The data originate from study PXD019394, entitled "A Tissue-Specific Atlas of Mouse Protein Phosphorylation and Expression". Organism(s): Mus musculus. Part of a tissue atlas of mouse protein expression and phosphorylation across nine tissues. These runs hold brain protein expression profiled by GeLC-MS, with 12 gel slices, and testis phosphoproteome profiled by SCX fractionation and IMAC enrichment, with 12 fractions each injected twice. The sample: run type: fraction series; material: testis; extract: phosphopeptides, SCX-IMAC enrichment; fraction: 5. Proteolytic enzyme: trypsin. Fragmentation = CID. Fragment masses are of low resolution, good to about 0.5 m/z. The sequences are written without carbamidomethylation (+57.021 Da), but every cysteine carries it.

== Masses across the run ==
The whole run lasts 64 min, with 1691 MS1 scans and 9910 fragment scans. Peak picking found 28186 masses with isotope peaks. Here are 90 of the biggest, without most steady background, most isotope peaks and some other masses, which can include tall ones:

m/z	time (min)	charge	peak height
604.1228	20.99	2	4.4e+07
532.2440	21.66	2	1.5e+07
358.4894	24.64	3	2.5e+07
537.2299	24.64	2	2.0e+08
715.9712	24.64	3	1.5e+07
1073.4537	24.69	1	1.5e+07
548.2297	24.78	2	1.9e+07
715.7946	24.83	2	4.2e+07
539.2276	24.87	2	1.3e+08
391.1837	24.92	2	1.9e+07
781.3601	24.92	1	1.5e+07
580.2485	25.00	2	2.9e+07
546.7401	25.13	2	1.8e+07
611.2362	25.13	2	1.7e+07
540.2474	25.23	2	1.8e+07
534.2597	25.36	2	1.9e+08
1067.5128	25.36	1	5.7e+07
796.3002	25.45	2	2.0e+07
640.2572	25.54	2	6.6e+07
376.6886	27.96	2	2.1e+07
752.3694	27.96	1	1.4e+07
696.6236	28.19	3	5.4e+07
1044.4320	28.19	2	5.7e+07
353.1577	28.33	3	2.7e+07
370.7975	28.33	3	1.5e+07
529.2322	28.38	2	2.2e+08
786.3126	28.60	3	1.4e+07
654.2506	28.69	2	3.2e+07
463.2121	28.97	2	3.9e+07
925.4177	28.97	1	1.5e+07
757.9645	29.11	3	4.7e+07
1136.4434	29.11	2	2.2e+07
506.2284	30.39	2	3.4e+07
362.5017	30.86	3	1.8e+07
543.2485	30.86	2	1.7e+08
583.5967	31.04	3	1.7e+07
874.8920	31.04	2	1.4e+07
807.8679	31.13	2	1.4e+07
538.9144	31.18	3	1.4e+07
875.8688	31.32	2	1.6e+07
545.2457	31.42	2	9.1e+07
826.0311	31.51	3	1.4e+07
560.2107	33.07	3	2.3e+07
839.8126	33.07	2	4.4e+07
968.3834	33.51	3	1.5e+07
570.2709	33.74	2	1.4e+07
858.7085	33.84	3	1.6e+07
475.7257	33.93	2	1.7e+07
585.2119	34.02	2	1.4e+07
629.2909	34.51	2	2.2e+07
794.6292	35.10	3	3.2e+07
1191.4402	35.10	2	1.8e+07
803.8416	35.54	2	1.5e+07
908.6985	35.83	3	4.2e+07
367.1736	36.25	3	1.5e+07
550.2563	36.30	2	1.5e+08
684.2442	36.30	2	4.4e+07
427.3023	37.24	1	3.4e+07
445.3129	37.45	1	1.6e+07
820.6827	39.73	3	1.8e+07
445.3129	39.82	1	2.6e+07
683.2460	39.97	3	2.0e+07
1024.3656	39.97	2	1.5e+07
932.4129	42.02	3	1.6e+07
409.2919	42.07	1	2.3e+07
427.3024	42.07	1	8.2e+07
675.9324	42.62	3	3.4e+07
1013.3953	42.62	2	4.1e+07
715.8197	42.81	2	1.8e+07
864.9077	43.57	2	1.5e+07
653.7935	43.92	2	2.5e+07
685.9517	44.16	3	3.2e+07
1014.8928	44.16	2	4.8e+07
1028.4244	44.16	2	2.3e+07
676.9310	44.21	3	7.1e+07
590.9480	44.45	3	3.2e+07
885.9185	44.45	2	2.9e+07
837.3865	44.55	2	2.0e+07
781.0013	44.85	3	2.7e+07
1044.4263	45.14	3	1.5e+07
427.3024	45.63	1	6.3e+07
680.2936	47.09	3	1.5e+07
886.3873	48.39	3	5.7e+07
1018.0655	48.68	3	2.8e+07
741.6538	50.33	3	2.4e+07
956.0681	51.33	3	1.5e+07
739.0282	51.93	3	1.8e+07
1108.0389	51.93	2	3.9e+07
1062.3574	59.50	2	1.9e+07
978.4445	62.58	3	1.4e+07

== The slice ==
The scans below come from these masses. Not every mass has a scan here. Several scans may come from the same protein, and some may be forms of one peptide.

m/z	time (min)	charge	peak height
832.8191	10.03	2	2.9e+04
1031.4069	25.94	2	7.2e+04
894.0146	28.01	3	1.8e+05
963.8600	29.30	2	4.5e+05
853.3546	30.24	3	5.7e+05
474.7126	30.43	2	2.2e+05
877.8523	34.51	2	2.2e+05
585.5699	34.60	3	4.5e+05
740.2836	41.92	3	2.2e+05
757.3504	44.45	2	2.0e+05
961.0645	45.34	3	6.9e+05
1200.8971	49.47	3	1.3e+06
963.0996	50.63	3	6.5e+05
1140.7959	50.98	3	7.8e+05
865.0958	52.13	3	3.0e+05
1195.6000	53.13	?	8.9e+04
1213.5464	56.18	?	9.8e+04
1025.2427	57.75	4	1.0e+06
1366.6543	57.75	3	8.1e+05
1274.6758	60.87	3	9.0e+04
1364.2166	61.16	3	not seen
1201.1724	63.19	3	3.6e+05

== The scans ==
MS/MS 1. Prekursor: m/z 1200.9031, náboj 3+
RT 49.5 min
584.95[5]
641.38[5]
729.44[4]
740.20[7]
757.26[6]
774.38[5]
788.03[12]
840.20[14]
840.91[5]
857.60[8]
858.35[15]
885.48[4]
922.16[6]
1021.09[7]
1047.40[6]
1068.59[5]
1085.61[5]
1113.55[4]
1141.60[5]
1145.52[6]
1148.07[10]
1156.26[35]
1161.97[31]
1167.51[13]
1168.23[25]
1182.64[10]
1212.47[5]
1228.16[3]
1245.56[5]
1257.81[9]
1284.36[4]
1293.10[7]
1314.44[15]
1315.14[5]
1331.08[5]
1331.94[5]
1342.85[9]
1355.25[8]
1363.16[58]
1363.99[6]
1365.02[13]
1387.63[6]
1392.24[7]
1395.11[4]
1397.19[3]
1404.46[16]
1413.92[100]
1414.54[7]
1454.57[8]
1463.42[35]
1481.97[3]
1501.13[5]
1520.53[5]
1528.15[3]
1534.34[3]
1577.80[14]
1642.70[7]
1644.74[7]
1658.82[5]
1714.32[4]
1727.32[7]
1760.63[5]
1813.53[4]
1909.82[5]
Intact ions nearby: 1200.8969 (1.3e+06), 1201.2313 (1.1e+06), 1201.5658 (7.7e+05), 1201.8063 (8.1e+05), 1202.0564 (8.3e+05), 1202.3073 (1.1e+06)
Best candidate: VAEFNNVTPLSEEEVTSVKDMS[Phospho]PSAETEAPLAK via the M+1 peak
Assignment confidence: 55%
Lower-ranked matches: VAEFNNVTPLSEEEVTS[Phospho]VKDMSPSAETEAPLAK via the M+1 peak 15%; VAEFNNVTPLSEEEVT[Phospho]SVKDMSPSAETEAPLAK via the M+1 peak 10%
Protein: Microtubule-associated protein 4 (Map4, P27546)
Fragment ions, assuming the first: {"y7": 729.44, "y11": 1113.55, "y19²⁺": 1021.09, "y23²⁺": 1257.81, "y25²⁺": 1363.16, "y26²⁺": 1413.92, "y27²⁺": 1463.42, "y28²⁺": 1520.53, "y32³⁺": 1167.51, "b7": 774.38, "b15": 1658.82, "b32²⁺": 1727.32, "y12-H3PO4": 1182.64, "y26-H3PO4²⁺": 1365.02, "y29-H3PO4²⁺": 1528.15, "b7-NH3": 757.26, "b31-H3PO4²⁺": 1642.70, "y8 or b8-NH3": 858.35, "y32-H2O³⁺ or y32-NH3³⁺": 1161.97, "y25-H3PO4²⁺ or y24²⁺": 1314.44, "p-H3PO4³⁺": 1168.23}

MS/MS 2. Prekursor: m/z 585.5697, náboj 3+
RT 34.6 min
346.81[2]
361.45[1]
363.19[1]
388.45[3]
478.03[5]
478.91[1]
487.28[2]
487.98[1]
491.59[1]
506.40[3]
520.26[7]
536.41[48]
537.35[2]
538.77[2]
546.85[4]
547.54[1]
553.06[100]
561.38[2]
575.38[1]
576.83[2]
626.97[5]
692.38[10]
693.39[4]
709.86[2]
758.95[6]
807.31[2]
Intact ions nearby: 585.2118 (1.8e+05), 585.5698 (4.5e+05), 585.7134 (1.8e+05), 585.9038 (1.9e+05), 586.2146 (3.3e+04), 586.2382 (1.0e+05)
Best candidate: AS[Phospho]PS[Phospho]PPSHTDGAMLAR
Assignment confidence: 85%
Protein: Serine/threonine-protein kinase ULK1 (Ulk1, O70405)
Fragment ions: {"y12²⁺": 626.97, "y14²⁺": 758.95, "y14³⁺": 506.40, "y14-H3PO4²⁺": 709.86, "b10-H3PO4²⁺": 520.26, "p-H3PO4³⁺": 553.06}

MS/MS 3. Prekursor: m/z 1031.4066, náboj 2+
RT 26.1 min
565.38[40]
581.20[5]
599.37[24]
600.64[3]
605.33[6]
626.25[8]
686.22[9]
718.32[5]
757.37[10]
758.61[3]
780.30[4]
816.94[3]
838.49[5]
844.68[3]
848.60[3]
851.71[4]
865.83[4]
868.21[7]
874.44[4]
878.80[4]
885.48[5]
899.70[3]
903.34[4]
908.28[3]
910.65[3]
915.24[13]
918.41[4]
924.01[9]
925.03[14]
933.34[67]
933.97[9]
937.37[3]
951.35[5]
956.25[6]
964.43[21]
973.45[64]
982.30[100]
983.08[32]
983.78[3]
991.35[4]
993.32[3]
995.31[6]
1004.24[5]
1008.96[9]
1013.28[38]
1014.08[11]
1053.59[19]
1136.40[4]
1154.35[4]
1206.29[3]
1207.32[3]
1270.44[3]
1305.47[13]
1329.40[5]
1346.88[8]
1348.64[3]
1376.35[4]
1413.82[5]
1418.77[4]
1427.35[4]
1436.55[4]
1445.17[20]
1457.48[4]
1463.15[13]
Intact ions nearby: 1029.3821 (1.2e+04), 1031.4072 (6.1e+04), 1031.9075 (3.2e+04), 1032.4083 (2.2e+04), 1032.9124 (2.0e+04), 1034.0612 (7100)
Best candidate: KSS[Phospho]QDS[Phospho]DTPAQASPPEEK
Assignment confidence: 50%
Lower-ranked matches: KS[Phospho]SQDS[Phospho]DTPAQASPPEEK 30%; KSS[Phospho]QDSDT[Phospho]PAQASPPEEK 10%; KS[Phospho]SQDSDT[Phospho]PAQASPPEEK 5%
Protein: Rho GTPase-activating protein 27 (Arhgap27, A2AB59)
Fragment ions, assuming the first: {"y5": 599.37, "y6": 686.22, "y7": 757.37, "y8": 885.48, "y10": 1053.59, "y13": 1436.55, "y16²⁺": 924.01, "b5": 626.25, "b7": 908.28, "b11": 1305.47, "b12": 1376.35, "b8-H2O": 991.35, "b11-H3PO4": 1207.32, "p-H3PO4²⁺": 982.30}

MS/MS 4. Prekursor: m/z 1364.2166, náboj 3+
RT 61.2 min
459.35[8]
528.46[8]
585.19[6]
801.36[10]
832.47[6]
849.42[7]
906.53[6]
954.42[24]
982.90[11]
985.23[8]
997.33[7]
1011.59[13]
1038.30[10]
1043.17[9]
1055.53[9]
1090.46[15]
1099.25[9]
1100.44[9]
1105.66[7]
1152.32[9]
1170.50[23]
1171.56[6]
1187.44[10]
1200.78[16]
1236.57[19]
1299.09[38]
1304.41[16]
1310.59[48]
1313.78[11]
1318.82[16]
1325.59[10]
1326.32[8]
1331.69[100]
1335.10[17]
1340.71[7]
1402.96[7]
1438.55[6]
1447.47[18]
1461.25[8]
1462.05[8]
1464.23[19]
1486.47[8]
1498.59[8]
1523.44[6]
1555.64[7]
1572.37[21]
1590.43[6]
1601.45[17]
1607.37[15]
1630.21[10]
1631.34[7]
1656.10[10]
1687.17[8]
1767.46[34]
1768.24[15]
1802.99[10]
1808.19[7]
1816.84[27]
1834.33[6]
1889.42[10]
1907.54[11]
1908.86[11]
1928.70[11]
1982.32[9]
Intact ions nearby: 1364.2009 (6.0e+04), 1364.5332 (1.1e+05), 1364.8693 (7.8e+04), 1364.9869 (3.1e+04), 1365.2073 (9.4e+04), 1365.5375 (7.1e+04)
Best candidate: SKQDPYIDSLS[Phospho]GS[Phospho]EDEASNPFCFWAGENTNDM[Oxidation]FR
Assignment confidence: 30%
Lower-ranked matches: SKQDPYIDS[Phospho]LSGS[Phospho]EDEASNPFCFWAGENTNDM[Oxidation]FR 20%; SKQDPYIDS[Phospho]LS[Phospho]GSEDEASNPFCFWAGENTNDM[Oxidation]FR 20%
Protein: G-protein coupled receptor-associated sorting protein 2 (Gprasp2, Q8BUY8), if the peptide is right
Fragment ions, assuming the first: {"y9": 1099.25, "y10": 1170.50, "y15": 1907.54, "y15²⁺": 954.42, "y16²⁺": 1011.59, "y18²⁺": 1090.46, "y26²⁺": 1572.37, "y27²⁺": 1630.21, "y30²⁺": 1816.84, "b4": 459.35, "b24²⁺": 1461.25, "y12-NH3": 1486.47, "y26-H3PO4²⁺": 1523.44, "y32-H3PO4²⁺": 1889.42, "b17-H2O²⁺": 982.90, "b25-H3PO4²⁺": 1447.47, "p-H3PO4³⁺": 1331.69, "y10 iso1": 1171.56}

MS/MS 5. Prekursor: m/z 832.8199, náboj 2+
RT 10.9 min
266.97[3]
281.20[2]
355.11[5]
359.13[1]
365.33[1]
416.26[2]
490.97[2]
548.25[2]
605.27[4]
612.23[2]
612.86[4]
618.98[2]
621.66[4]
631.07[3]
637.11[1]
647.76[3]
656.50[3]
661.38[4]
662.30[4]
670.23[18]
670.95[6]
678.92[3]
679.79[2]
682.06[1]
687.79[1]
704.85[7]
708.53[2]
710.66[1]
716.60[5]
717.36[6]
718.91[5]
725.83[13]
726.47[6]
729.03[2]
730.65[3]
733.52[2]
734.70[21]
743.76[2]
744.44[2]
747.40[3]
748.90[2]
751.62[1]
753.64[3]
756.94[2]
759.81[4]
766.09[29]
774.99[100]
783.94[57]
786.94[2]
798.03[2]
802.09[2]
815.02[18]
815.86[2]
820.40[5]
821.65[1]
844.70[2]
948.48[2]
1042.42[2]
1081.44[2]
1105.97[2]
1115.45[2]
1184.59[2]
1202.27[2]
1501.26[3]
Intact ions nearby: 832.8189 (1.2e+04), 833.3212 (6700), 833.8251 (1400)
Best candidate: ASS[Phospho]HSS[Phospho]QSQGGGSVTK
Assignment confidence: 65%
Lower-ranked matches: ASS[Phospho]HS[Phospho]SQSQGGGSVTK 15%; ASSHS[Phospho]S[Phospho]QSQGGGSVTK 10%
Protein: Prelamin-A/C (Lmna, P48678)
Fragment ions, assuming the first: {"y6": 548.25, "y7": 605.27, "y8": 733.52, "y9": 820.40, "y10": 948.48, "y13²⁺": 670.23, "y14-H3PO4²⁺": 704.85, "b4-H3PO4": 365.33, "b6-H3PO4": 618.98, "b7-H3PO4": 747.40, "b9-H2O": 1042.42, "p-H3PO4²⁺": 783.94}

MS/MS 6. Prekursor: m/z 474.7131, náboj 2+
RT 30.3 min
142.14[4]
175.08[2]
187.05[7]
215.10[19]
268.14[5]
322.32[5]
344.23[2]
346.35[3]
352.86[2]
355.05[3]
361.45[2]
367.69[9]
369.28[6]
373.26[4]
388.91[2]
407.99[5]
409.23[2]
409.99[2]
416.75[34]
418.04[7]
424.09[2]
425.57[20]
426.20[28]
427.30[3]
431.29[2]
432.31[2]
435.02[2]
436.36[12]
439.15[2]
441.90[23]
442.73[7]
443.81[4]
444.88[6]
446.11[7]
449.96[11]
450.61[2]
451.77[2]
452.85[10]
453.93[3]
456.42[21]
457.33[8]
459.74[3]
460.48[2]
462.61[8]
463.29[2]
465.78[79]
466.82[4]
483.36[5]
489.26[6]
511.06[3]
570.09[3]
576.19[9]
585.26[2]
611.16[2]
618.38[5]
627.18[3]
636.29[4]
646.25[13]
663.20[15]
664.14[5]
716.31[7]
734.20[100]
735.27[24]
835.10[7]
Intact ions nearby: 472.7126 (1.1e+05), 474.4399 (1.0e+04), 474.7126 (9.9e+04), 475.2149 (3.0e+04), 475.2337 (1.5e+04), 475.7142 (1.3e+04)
Best candidate: ITASSS[Phospho]FR
Assignment confidence: 60%
Lower-ranked matches: ITASS[Phospho]SFR 35%
Protein: Endophilin-A2 (Sh3gl1, Q62419)
Fragment ions, assuming the first: {"y1": 175.08, "y3": 489.26, "y4": 576.19, "y5": 663.20, "y6": 734.20, "y6²⁺": 367.69, "b2": 215.10, "b4": 373.26, "b6": 627.18, "y5-NH3": 646.25, "y6-H3PO4": 636.29, "y6-H2O": 716.31, "b3-H2O": 268.14, "a2": 187.05, "p-H3PO4²⁺": 426.20, "p-H2O²⁺": 465.78, "y5 iso1": 664.14, "y6 iso1": 735.27}

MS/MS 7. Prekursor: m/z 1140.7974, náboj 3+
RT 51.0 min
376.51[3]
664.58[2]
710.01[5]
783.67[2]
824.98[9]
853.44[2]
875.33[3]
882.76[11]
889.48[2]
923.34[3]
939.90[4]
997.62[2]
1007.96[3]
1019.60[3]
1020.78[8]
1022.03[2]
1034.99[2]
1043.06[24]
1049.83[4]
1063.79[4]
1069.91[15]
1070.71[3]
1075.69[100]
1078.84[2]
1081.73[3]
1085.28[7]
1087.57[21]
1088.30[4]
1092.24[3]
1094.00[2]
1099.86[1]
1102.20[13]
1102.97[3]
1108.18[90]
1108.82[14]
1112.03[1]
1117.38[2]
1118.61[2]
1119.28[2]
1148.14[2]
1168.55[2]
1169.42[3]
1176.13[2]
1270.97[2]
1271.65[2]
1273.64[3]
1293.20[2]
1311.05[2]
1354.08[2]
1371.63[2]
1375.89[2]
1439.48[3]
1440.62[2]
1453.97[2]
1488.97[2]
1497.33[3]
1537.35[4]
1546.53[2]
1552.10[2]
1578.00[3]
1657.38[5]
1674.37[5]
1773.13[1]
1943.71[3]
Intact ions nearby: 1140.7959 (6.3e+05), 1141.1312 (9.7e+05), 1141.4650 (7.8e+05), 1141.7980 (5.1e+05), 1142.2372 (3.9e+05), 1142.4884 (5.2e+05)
Best candidate: AFNLHSLS[Phospho]S[Phospho]ES[Phospho]EDDTEHPVPIIVSNDDGR
Assignment confidence: 65%
Lower-ranked matches: AFNLHS[Phospho]LS[Phospho]SES[Phospho]EDDTEHPVPIIVSNDDGR 15%; AFNLHS[Phospho]LSS[Phospho]ES[Phospho]EDDTEHPVPIIVSNDDGR 15%
Protein: Serine/threonine-protein kinase LMTK2 (Lmtk2, Q3TYD6)
Fragment ions, assuming the first: {"y8": 875.33, "y13²⁺": 710.01, "y15²⁺": 824.98, "y16²⁺": 882.76, "y17²⁺": 939.90, "y19²⁺": 1087.57, "y23²⁺": 1375.89, "b9": 1117.38, "b13": 1657.38, "b21²⁺": 1273.64, "y25-H3PO4²⁺": 1439.48, "b18-H3PO4²⁺": 1069.91, "p-H3PO4³⁺": 1108.18}

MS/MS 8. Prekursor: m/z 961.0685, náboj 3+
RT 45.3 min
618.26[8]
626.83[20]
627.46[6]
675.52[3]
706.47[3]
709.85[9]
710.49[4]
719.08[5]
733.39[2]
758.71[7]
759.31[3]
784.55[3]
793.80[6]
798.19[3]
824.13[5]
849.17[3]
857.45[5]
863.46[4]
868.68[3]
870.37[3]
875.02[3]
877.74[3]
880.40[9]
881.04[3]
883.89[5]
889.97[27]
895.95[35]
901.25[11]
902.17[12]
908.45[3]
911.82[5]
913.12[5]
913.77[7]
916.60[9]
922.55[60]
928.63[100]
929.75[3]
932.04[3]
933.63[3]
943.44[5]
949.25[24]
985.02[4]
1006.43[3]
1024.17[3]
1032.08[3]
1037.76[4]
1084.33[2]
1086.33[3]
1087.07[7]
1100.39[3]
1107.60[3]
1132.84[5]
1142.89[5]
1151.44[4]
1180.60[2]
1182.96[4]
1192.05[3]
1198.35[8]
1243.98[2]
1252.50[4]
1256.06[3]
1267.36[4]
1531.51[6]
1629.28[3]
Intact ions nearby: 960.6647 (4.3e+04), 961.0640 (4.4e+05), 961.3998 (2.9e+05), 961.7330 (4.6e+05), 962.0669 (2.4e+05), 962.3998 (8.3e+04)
Best candidate: SGSTS[Phospho]PLGFGRAS[Phospho]PS[Phospho]PPSHTDGAMLAR
Assignment confidence: 35%
Lower-ranked matches: S[Phospho]GSTSPLGFGRAS[Phospho]PS[Phospho]PPSHTDGAMLAR 25%; SGS[Phospho]TSPLGFGRAS[Phospho]PS[Phospho]PPSHTDGAMLAR 15%; SGST[Phospho]SPLGFGRAS[Phospho]PS[Phospho]PPSHTDGAMLAR 10%
Protein: a variant or close relative of Serine/threonine-protein kinase ULK1 (Ulk1, O70405), if the peptide is right
Fragment ions, assuming the first: {"y6": 618.26, "y7": 733.39, "y12": 1252.50, "y12²⁺": 626.83, "y14²⁺": 758.71, "y16²⁺": 877.74, "y20²⁺": 1086.33, "b12": 1198.35, "y25-H3PO4³⁺": 880.40, "b12-H3PO4": 1100.39, "b13-H3PO4": 1267.36, "b15-H3PO4": 1531.51, "b17-H3PO4²⁺": 863.46, "p-H3PO4³⁺": 928.63}

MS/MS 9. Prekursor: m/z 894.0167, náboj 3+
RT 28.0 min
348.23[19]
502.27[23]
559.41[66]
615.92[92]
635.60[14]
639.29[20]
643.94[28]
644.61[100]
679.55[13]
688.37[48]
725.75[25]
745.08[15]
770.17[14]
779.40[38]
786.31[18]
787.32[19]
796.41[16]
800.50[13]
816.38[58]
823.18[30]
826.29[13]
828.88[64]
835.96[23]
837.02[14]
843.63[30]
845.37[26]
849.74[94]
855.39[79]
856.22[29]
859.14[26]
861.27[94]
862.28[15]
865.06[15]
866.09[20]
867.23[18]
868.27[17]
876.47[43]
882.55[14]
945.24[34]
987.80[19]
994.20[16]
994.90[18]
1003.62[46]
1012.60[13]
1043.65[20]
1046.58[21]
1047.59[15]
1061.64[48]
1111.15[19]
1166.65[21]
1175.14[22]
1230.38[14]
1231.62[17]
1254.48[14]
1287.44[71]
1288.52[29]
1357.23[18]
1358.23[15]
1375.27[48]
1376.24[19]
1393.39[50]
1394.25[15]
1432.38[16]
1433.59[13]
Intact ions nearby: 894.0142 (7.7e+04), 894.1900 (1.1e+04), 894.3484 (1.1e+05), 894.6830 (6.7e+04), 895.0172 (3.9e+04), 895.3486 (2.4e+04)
Best candidate: ESDQSRSS[Phospho]S[Phospho]PTAGPSTEGAEGPEEK
Assignment confidence: 20%
Lower-ranked matches: ESDQSRS[Phospho]SS[Phospho]PTAGPSTEGAEGPEEK 20%; ESDQS[Phospho]RSSS[Phospho]PTAGPSTEGAEGPEEK 20%; ES[Phospho]DQSRSSS[Phospho]PTAGPSTEGAEGPEEK 10%
Protein: Lysine-specific demethylase 2B (Kdm2b, Q6P1G2), if the peptide is right
Fragment ions, assuming the first: {"y4": 502.27, "y5": 559.41, "y6": 688.37, "y8": 816.38, "y9": 945.24, "y10": 1046.58, "y12": 1230.38, "y12²⁺": 615.92, "y13": 1287.44, "y13²⁺": 644.61, "y21²⁺": 1111.15, "y22²⁺": 1175.14, "b12": 1393.39, "b20²⁺": 1061.64, "b19-H2O²⁺": 987.80, "b20-H3PO4²⁺": 1012.60, "b13²⁺ or b14-H3PO4²⁺": 725.75, "p-H3PO4³⁺": 861.27, "y10 iso1": 1047.59, "y13 iso1": 1288.52, "b12 iso1": 1394.25}

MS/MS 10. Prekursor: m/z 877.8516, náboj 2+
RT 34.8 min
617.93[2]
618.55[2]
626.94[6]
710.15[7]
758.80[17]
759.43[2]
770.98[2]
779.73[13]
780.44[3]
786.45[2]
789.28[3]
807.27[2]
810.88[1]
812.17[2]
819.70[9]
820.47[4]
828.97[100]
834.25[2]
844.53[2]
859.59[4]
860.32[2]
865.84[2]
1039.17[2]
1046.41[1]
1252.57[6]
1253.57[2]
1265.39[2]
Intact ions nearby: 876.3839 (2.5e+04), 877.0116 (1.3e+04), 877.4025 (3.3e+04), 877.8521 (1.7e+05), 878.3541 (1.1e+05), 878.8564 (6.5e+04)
Best candidate: AS[Phospho]PS[Phospho]PPSHTDGAMLAR
Assignment confidence: 85%
Protein: Serine/threonine-protein kinase ULK1 (Ulk1, O70405)
Fragment ions: {"y8": 834.25, "y12": 1252.57, "y12²⁺": 626.94, "y14²⁺": 758.80, "b12": 1265.39, "y12-H2O²⁺": 617.93, "p-H3PO4²⁺": 828.97, "y12 iso1": 1253.57}

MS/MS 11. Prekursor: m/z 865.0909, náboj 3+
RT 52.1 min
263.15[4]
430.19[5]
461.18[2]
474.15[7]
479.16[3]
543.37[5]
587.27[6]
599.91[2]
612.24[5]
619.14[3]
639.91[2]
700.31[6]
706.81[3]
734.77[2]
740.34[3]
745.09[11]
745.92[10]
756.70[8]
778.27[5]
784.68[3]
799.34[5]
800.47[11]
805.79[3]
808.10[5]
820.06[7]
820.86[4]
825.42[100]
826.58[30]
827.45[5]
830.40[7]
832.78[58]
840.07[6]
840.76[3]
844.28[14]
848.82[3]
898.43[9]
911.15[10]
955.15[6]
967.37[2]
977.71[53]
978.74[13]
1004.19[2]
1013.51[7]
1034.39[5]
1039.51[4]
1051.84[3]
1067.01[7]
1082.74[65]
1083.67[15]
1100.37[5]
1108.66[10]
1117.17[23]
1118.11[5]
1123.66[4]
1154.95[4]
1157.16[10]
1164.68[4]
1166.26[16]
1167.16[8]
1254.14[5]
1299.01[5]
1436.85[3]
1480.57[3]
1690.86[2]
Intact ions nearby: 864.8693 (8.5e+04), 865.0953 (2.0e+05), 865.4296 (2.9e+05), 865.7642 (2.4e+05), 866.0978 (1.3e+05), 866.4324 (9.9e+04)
Best candidate: DM[Oxidation]S[Phospho]PLPESEVTLGKDVVILPETK
Assignment confidence: 99%
Protein: Microtubule-associated protein 4 (Map4, P27546)
Fragment ions: {"y4": 474.15, "y5": 587.27, "y6": 700.31, "y9": 1013.51, "y11²⁺": 599.91, "y13²⁺": 706.81, "y14²⁺": 756.70, "y18²⁺": 977.71, "y20²⁺": 1082.74, "y21²⁺": 1166.26, "b2": 263.15, "b3": 430.19, "b18²⁺": 1004.19, "b20²⁺": 1108.66, "y10-H2O": 1123.66, "y21-H3PO4²⁺": 1117.17, "y21-H2O²⁺": 1157.16, "y21-H3PO4³⁺": 745.09, "b18-H3PO4²⁺": 955.15, "y8 or b17-H3PO4²⁺": 898.43, "p-H3PO4³⁺": 832.78}

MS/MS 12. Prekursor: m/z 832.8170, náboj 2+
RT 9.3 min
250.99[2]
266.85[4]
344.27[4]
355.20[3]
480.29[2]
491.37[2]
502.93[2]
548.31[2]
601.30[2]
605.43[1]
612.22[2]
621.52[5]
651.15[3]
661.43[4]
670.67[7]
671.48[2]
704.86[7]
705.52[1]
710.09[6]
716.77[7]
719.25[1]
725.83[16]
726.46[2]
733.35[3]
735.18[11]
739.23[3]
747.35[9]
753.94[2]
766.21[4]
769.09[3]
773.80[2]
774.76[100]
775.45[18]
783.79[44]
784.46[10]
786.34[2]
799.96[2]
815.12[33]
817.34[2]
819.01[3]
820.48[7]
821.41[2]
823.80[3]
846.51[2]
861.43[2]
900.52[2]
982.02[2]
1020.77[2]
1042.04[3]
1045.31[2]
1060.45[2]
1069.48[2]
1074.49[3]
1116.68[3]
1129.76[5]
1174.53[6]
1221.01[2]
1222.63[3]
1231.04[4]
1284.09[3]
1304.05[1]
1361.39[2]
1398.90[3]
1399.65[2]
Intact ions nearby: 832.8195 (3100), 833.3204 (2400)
Best candidate: ASSHS[Phospho]S[Phospho]QSQGGGSVTK
Assignment confidence: 55%
Lower-ranked matches: ASS[Phospho]HS[Phospho]SQSQGGGSVTK 20%; ASS[Phospho]HSS[Phospho]QSQGGGSVTK 10%
Protein: Prelamin-A/C (Lmna, P48678)
Fragment ions, assuming the first: {"y5": 491.37, "y6": 548.31, "y8": 733.35, "y9": 820.48, "y14-H3PO4²⁺": 704.86, "b7-H3PO4": 747.35, "a4": 355.20, "p-H3PO4²⁺": 783.79, "p-H2O²⁺": 823.80, "y9 iso1": 821.41}

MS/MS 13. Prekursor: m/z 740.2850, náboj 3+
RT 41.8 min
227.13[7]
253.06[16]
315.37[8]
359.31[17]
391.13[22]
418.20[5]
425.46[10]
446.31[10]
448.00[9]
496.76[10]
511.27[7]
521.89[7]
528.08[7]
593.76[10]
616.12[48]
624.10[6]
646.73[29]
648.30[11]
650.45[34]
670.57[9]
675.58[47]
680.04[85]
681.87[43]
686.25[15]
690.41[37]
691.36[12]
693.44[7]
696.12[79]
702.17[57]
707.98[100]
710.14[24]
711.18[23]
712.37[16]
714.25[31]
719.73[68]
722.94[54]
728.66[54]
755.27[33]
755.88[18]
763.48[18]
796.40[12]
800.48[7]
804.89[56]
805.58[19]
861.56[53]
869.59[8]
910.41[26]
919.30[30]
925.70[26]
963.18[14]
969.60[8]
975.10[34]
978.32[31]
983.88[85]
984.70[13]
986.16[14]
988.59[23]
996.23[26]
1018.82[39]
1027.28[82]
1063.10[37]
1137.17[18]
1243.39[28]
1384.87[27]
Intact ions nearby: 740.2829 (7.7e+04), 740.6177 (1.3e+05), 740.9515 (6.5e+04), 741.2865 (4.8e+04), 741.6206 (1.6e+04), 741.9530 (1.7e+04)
Best candidate: GSSRSST[Phospho]PKGDMS[Phospho]AVNDESF
Assignment confidence: 15%
Lower-ranked matches: GSSRSS[Phospho]TPKGDMS[Phospho]AVNDESF 10%; GSSRSS[Phospho]T[Phospho]PKGDMSAVNDESF 10%; GSSRS[Phospho]STPKGDMS[Phospho]AVNDESF 5%
Protein: RING1 and YY1-binding protein (Rybp, Q8CCI5), if the peptide is right
Fragment ions, assuming the first: {"y2": 253.06, "y6": 710.14, "y12²⁺": 690.41, "b13²⁺": 719.73, "b14²⁺": 755.27, "b15²⁺": 804.89, "b17²⁺": 919.30, "b18²⁺": 983.88, "b19²⁺": 1027.28, "y6-NH3": 693.44, "b11-H3PO4²⁺": 521.89, "b17-H2O²⁺": 910.41, "b18-H2O²⁺": 975.10, "b19-H3PO4²⁺": 978.32, "p-H3PO4³⁺": 707.98}

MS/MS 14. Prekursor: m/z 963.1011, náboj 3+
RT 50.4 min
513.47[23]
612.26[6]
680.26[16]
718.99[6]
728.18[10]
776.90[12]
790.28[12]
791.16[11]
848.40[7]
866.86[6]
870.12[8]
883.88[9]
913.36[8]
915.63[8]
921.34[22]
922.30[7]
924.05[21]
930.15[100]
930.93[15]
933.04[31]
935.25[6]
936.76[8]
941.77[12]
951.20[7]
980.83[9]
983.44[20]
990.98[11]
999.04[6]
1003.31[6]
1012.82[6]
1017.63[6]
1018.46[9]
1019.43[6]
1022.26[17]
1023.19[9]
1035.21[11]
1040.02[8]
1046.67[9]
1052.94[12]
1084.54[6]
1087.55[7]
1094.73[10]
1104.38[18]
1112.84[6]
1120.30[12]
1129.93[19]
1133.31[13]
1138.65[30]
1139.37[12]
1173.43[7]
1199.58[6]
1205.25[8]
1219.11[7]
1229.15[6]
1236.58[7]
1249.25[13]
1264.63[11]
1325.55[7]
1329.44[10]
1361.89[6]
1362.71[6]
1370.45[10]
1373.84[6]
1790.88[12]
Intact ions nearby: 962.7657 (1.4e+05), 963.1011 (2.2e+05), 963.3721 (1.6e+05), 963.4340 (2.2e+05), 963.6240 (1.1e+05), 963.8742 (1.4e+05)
Best candidate: SSSQSSSLSSFRS[Phospho]LEDVTLQS[Phospho]PPTAK via the M+1 peak
Assignment confidence: 20%
Lower-ranked matches: SSSQSSS[Phospho]LSSFRSLEDVTLQS[Phospho]PPTAK via the M+1 peak 20%; SSSQSSSLS[Phospho]SFRSLEDVTLQS[Phospho]PPTAK via the M+1 peak 20%; SSSQSSSLSS[Phospho]FRSLEDVTLQS[Phospho]PPTAK via the M+1 peak 10%
Protein: Coiled-coil domain-containing protein 39 (Ccdc39, Q9D5Y1), if the peptide is right
Fragment ions, assuming the first: {"y5": 513.47, "y6": 680.26, "y8": 921.34, "y9": 1022.26, "y11": 1236.58, "y17²⁺": 1018.46, "y22²⁺": 1249.25, "b17²⁺": 933.04, "b18²⁺": 983.44, "b19²⁺": 1040.02, "b25²⁺": 1370.45, "y7-H2O": 790.28, "y18-H3PO4²⁺": 1012.82, "y18-H2O²⁺": 1052.94, "y20-H3PO4²⁺": 1112.84, "b15-H3PO4²⁺": 776.90, "b17-H2O²⁺": 924.05, "b19-H3PO4²⁺": 990.98, "b20²⁺ or y10-NH3": 1104.38, "y11-H3PO4 or b21-H3PO4²⁺": 1138.65, "p-H3PO4³⁺": 930.15, "y8 iso1": 922.30, "y9 iso1": 1023.19}

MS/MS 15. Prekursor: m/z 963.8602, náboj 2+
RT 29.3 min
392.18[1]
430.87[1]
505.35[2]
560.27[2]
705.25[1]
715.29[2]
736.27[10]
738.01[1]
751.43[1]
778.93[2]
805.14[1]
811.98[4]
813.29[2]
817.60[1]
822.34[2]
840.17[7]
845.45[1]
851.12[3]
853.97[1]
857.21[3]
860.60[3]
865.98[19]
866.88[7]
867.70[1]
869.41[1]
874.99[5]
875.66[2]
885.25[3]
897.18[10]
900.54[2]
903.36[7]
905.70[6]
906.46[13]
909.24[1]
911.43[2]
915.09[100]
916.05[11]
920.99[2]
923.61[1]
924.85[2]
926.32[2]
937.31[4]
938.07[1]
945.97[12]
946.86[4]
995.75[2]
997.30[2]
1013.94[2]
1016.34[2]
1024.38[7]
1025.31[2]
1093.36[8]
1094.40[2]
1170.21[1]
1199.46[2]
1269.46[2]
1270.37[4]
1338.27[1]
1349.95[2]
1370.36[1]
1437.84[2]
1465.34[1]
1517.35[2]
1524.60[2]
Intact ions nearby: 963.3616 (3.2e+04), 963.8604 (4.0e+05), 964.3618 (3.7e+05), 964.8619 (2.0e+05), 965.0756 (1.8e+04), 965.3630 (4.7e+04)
Best candidate: SCGGES[Phospho]PRLS[Phospho]PCSSTGK
Assignment confidence: 80%
Lower-ranked matches: S[Phospho]CGGESPRLS[Phospho]PCSSTGK 10%
Protein: CRK SH3-binding GNRP (Rapgef1, Q3UHC1)
Fragment ions, assuming the first: {"y7": 736.27, "y8": 903.36, "y9": 1016.34, "y11": 1269.46, "b9": 1024.38, "y8-H2O": 885.25, "b6-H3PO4": 560.27, "b8-H3PO4": 813.29, "b9-H3PO4": 926.32, "b10-H3PO4": 1093.36, "b11-H2O": 1270.37, "p-H3PO4²⁺": 915.09, "b9 iso1": 1025.31, "b10-H3PO4 iso1": 1094.40}

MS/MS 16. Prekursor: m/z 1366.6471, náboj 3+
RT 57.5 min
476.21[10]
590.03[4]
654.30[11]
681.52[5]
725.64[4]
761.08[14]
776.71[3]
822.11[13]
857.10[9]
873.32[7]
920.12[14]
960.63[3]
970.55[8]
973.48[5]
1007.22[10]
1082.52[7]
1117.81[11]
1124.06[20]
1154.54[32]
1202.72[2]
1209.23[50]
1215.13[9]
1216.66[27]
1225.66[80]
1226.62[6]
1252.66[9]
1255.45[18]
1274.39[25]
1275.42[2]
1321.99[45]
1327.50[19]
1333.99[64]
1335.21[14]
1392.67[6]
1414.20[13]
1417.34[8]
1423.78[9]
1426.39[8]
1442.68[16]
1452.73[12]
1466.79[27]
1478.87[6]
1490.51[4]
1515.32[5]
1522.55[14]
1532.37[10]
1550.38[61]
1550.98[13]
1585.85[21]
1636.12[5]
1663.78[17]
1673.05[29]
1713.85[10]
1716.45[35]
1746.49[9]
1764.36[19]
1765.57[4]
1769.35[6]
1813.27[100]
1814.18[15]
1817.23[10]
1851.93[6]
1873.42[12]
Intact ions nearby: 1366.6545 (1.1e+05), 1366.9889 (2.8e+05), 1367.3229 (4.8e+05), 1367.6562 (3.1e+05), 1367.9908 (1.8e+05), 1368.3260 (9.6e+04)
Best candidate: GQSTVPPCTAS[Phospho]PEPVKAAEQMSTLPIDAPSPLENLEQK
Assignment confidence: 85%
Protein: Microtubule-associated protein 4 (Map4, P27546)
Fragment ions: {"y7": 873.32, "y8": 970.55, "y10": 1154.54, "y11": 1225.66, "y15": 1663.78, "y17": 1851.93, "y23²⁺": 1255.45, "y27²⁺": 1466.79, "y28²⁺": 1550.38, "y29²⁺": 1585.85, "y30²⁺": 1636.12, "y31²⁺": 1716.45, "y33²⁺": 1813.27, "b13": 1392.67, "b21²⁺": 1124.06, "y33-H3PO4²⁺": 1764.36, "b15-H3PO4": 1490.51, "b28-H3PO4²⁺": 1423.78, "y33³⁺ or b23-H2O²⁺": 1209.23, "b24²⁺ or b25-H3PO4²⁺": 1274.39, "p-H3PO4³⁺": 1333.99, "y11 iso1": 1226.62}

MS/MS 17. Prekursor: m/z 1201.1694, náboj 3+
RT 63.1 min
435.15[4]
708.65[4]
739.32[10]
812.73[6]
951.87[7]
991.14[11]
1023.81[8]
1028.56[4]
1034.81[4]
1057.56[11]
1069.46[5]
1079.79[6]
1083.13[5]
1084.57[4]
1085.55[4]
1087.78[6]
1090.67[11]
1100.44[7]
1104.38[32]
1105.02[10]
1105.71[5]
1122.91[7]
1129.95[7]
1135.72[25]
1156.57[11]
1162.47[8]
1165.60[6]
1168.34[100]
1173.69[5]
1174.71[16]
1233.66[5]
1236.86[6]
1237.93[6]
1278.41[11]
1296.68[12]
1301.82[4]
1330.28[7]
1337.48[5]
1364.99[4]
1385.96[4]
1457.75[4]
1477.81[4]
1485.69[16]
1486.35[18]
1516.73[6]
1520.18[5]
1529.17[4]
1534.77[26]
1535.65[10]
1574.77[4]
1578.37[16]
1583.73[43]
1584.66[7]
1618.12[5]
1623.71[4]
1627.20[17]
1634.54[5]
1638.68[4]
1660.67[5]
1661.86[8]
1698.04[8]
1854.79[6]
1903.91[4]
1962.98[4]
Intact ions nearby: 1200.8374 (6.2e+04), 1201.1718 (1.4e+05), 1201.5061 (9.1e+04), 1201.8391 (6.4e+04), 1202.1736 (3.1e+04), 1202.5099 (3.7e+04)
Best candidate: FSISPANIASFSLTHLTDS[Phospho]DIEQGGSS[Phospho]EDGDKD via the M+1 peak
Assignment confidence: 15%
Lower-ranked matches: FSISPANIASFSLTHLTDS[Phospho]DIEQGGS[Phospho]SEDGDKD via the M+1 peak 15%; FSISPANIASFSLTHLTDSDIEQGGS[Phospho]S[Phospho]EDGDKD via the M+1 peak 15%; FSISPAN[Deamidated]IASFSLTHLTDS[Phospho]DIEQGGS[Phospho]SEDGDKD 5%
Protein: Serine/threonine-protein kinase LMTK2 (Lmtk2, Q3TYD6), if the peptide is right
Fragment ions, assuming the first: {"y19²⁺": 1083.13, "y22²⁺": 1233.66, "y25²⁺": 1385.96, "y29²⁺": 1583.73, "y30²⁺": 1627.20, "y31³⁺": 1122.91, "b4": 435.15, "b11": 1135.72, "b23²⁺": 1278.41, "y24-H3PO4²⁺": 1301.82, "y28-H3PO4²⁺": 1486.35, "y28-H3PO4³⁺": 991.14, "y30-H3PO4²⁺": 1578.37, "y30-H2O²⁺": 1618.12, "b21-H3PO4²⁺": 1100.44, "b28-H3PO4²⁺": 1477.81, "b32³⁺ or y11-H2O": 1156.57, "p-H3PO4³⁺": 1168.34}

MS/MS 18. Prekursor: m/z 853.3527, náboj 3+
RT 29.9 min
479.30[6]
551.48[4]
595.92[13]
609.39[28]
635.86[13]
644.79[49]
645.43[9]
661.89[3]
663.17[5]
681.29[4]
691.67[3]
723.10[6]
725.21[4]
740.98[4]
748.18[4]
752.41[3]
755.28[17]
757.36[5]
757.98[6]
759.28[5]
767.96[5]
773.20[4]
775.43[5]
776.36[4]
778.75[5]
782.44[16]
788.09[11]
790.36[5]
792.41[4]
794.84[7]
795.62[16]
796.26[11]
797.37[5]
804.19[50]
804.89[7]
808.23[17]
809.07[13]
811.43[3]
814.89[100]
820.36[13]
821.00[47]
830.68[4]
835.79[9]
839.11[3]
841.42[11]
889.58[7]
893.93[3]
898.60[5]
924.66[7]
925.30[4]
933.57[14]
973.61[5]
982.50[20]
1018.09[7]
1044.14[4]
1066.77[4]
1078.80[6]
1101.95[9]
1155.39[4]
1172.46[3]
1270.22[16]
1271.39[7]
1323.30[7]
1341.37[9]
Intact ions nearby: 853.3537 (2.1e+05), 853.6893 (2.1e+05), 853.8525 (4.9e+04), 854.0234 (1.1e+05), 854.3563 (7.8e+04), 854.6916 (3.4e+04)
Best candidate: DGPSS[Phospho]APAT[Phospho]PTKAPYS[Phospho]PTTSKEK
Assignment confidence: 45%
Lower-ranked matches: DGPS[Phospho]SAPAT[Phospho]PTKAPYS[Phospho]PTTSKEK 30%
Protein: Deubiquitinating protein VCPIP1 (Vcpip1, Q8CDG3), if the peptide is right
Fragment ions, assuming the first: {"y7": 790.36, "y10²⁺": 609.39, "y11²⁺": 644.79, "y14²⁺": 808.23, "y15²⁺": 898.60, "y17²⁺": 982.50, "y18²⁺": 1018.09, "y19²⁺": 1101.95, "y21³⁺": 796.26, "y22³⁺": 814.89, "b13": 1341.37, "y11-H3PO4²⁺": 595.92, "b12-H3PO4": 1172.46, "b15-H3PO4²⁺": 752.41, "b16-H3PO4²⁺": 835.79, "b12²⁺ or y11-H2O²⁺": 635.86, "b17²⁺ or y17-H3PO4²⁺": 933.57, "p-H3PO4³⁺": 821.00}

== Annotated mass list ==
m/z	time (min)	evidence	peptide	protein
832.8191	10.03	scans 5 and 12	ASS[Phospho]HSS[Phospho]QSQGGGSVTK (site uncertain)	Lmna
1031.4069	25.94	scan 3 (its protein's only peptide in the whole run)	KSS[Phospho]QDS[Phospho]DTPAQASPPEEK (site uncertain)	Arhgap27 (rests on one peptide)
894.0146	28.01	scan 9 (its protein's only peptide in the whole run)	ESDQSRSS[Phospho]S[Phospho]PTAGPSTEGAEGPEEK (only a guess)	Kdm2b, if the peptide is right (rests on one peptide)
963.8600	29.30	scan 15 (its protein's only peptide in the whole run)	SCGGES[Phospho]PRLS[Phospho]PCSSTGK (site uncertain)	Rapgef1 (rests on one peptide)
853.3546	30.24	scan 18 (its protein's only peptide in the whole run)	DGPSS[Phospho]APAT[Phospho]PTKAPYS[Phospho]PTTSKEK (only a guess)	Vcpip1, if the peptide is right (rests on one peptide)
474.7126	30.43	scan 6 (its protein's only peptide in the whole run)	ITASSS[Phospho]FR (site uncertain)	Sh3gl1 (rests on one peptide)
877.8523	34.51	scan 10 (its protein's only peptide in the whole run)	AS[Phospho]PS[Phospho]PPSHTDGAMLAR	Ulk1 (rests on one peptide)
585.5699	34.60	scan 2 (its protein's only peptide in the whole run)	AS[Phospho]PS[Phospho]PPSHTDGAMLAR	Ulk1 (rests on one peptide)
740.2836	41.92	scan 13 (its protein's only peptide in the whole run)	GSSRSST[Phospho]PKGDMS[Phospho]AVNDESF (only a guess)	Rybp, if the peptide is right (rests on one peptide)
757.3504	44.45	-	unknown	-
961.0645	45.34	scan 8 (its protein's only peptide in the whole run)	SGSTS[Phospho]PLGFGRAS[Phospho]PS[Phospho]PPSHTDGAMLAR (only a guess)	a variant or close relative of Ulk1, if the peptide is right (rests on one peptide)
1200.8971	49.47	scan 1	VAEFNNVTPLSEEEVTSVKDMS[Phospho]PSAETEAPLAK via the M+1 peak (site uncertain)	Map4
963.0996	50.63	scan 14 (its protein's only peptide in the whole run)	SSSQSSSLSSFRS[Phospho]LEDVTLQS[Phospho]PPTAK via the M+1 peak (only a guess)	Ccdc39, if the peptide is right (rests on one peptide)
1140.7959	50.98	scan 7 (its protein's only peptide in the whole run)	AFNLHSLS[Phospho]S[Phospho]ES[Phospho]EDDTEHPVPIIVSNDDGR (site uncertain)	Lmtk2 (rests on one peptide)
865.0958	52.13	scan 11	DM[Oxidation]S[Phospho]PLPESEVTLGKDVVILPETK	Map4
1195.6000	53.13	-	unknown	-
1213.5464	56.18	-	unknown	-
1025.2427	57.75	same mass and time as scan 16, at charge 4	GQSTVPPCTAS[Phospho]PEPVKAAEQMSTLPIDAPSPLENLEQK	Map4
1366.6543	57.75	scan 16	GQSTVPPCTAS[Phospho]PEPVKAAEQMSTLPIDAPSPLENLEQK	Map4
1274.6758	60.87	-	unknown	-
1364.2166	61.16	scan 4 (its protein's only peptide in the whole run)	SKQDPYIDSLS[Phospho]GS[Phospho]EDEASNPFCFWAGENTNDM[Oxidation]FR (only a guess)	Gprasp2, if the peptide is right (rests on one peptide)
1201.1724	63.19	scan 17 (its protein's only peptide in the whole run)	FSISPANIASFSLTHLTDS[Phospho]DIEQGGSS[Phospho]EDGDKD via the M+1 peak (only a guess)	Lmtk2, if the peptide is right (rests on one peptide)

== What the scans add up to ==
- Scans 1, 11 and 16: 3 peptides of Microtubule-associated protein 4 (Map4, P27546). These scans cover residues 473-528 and 588-625 of its 1125 residues.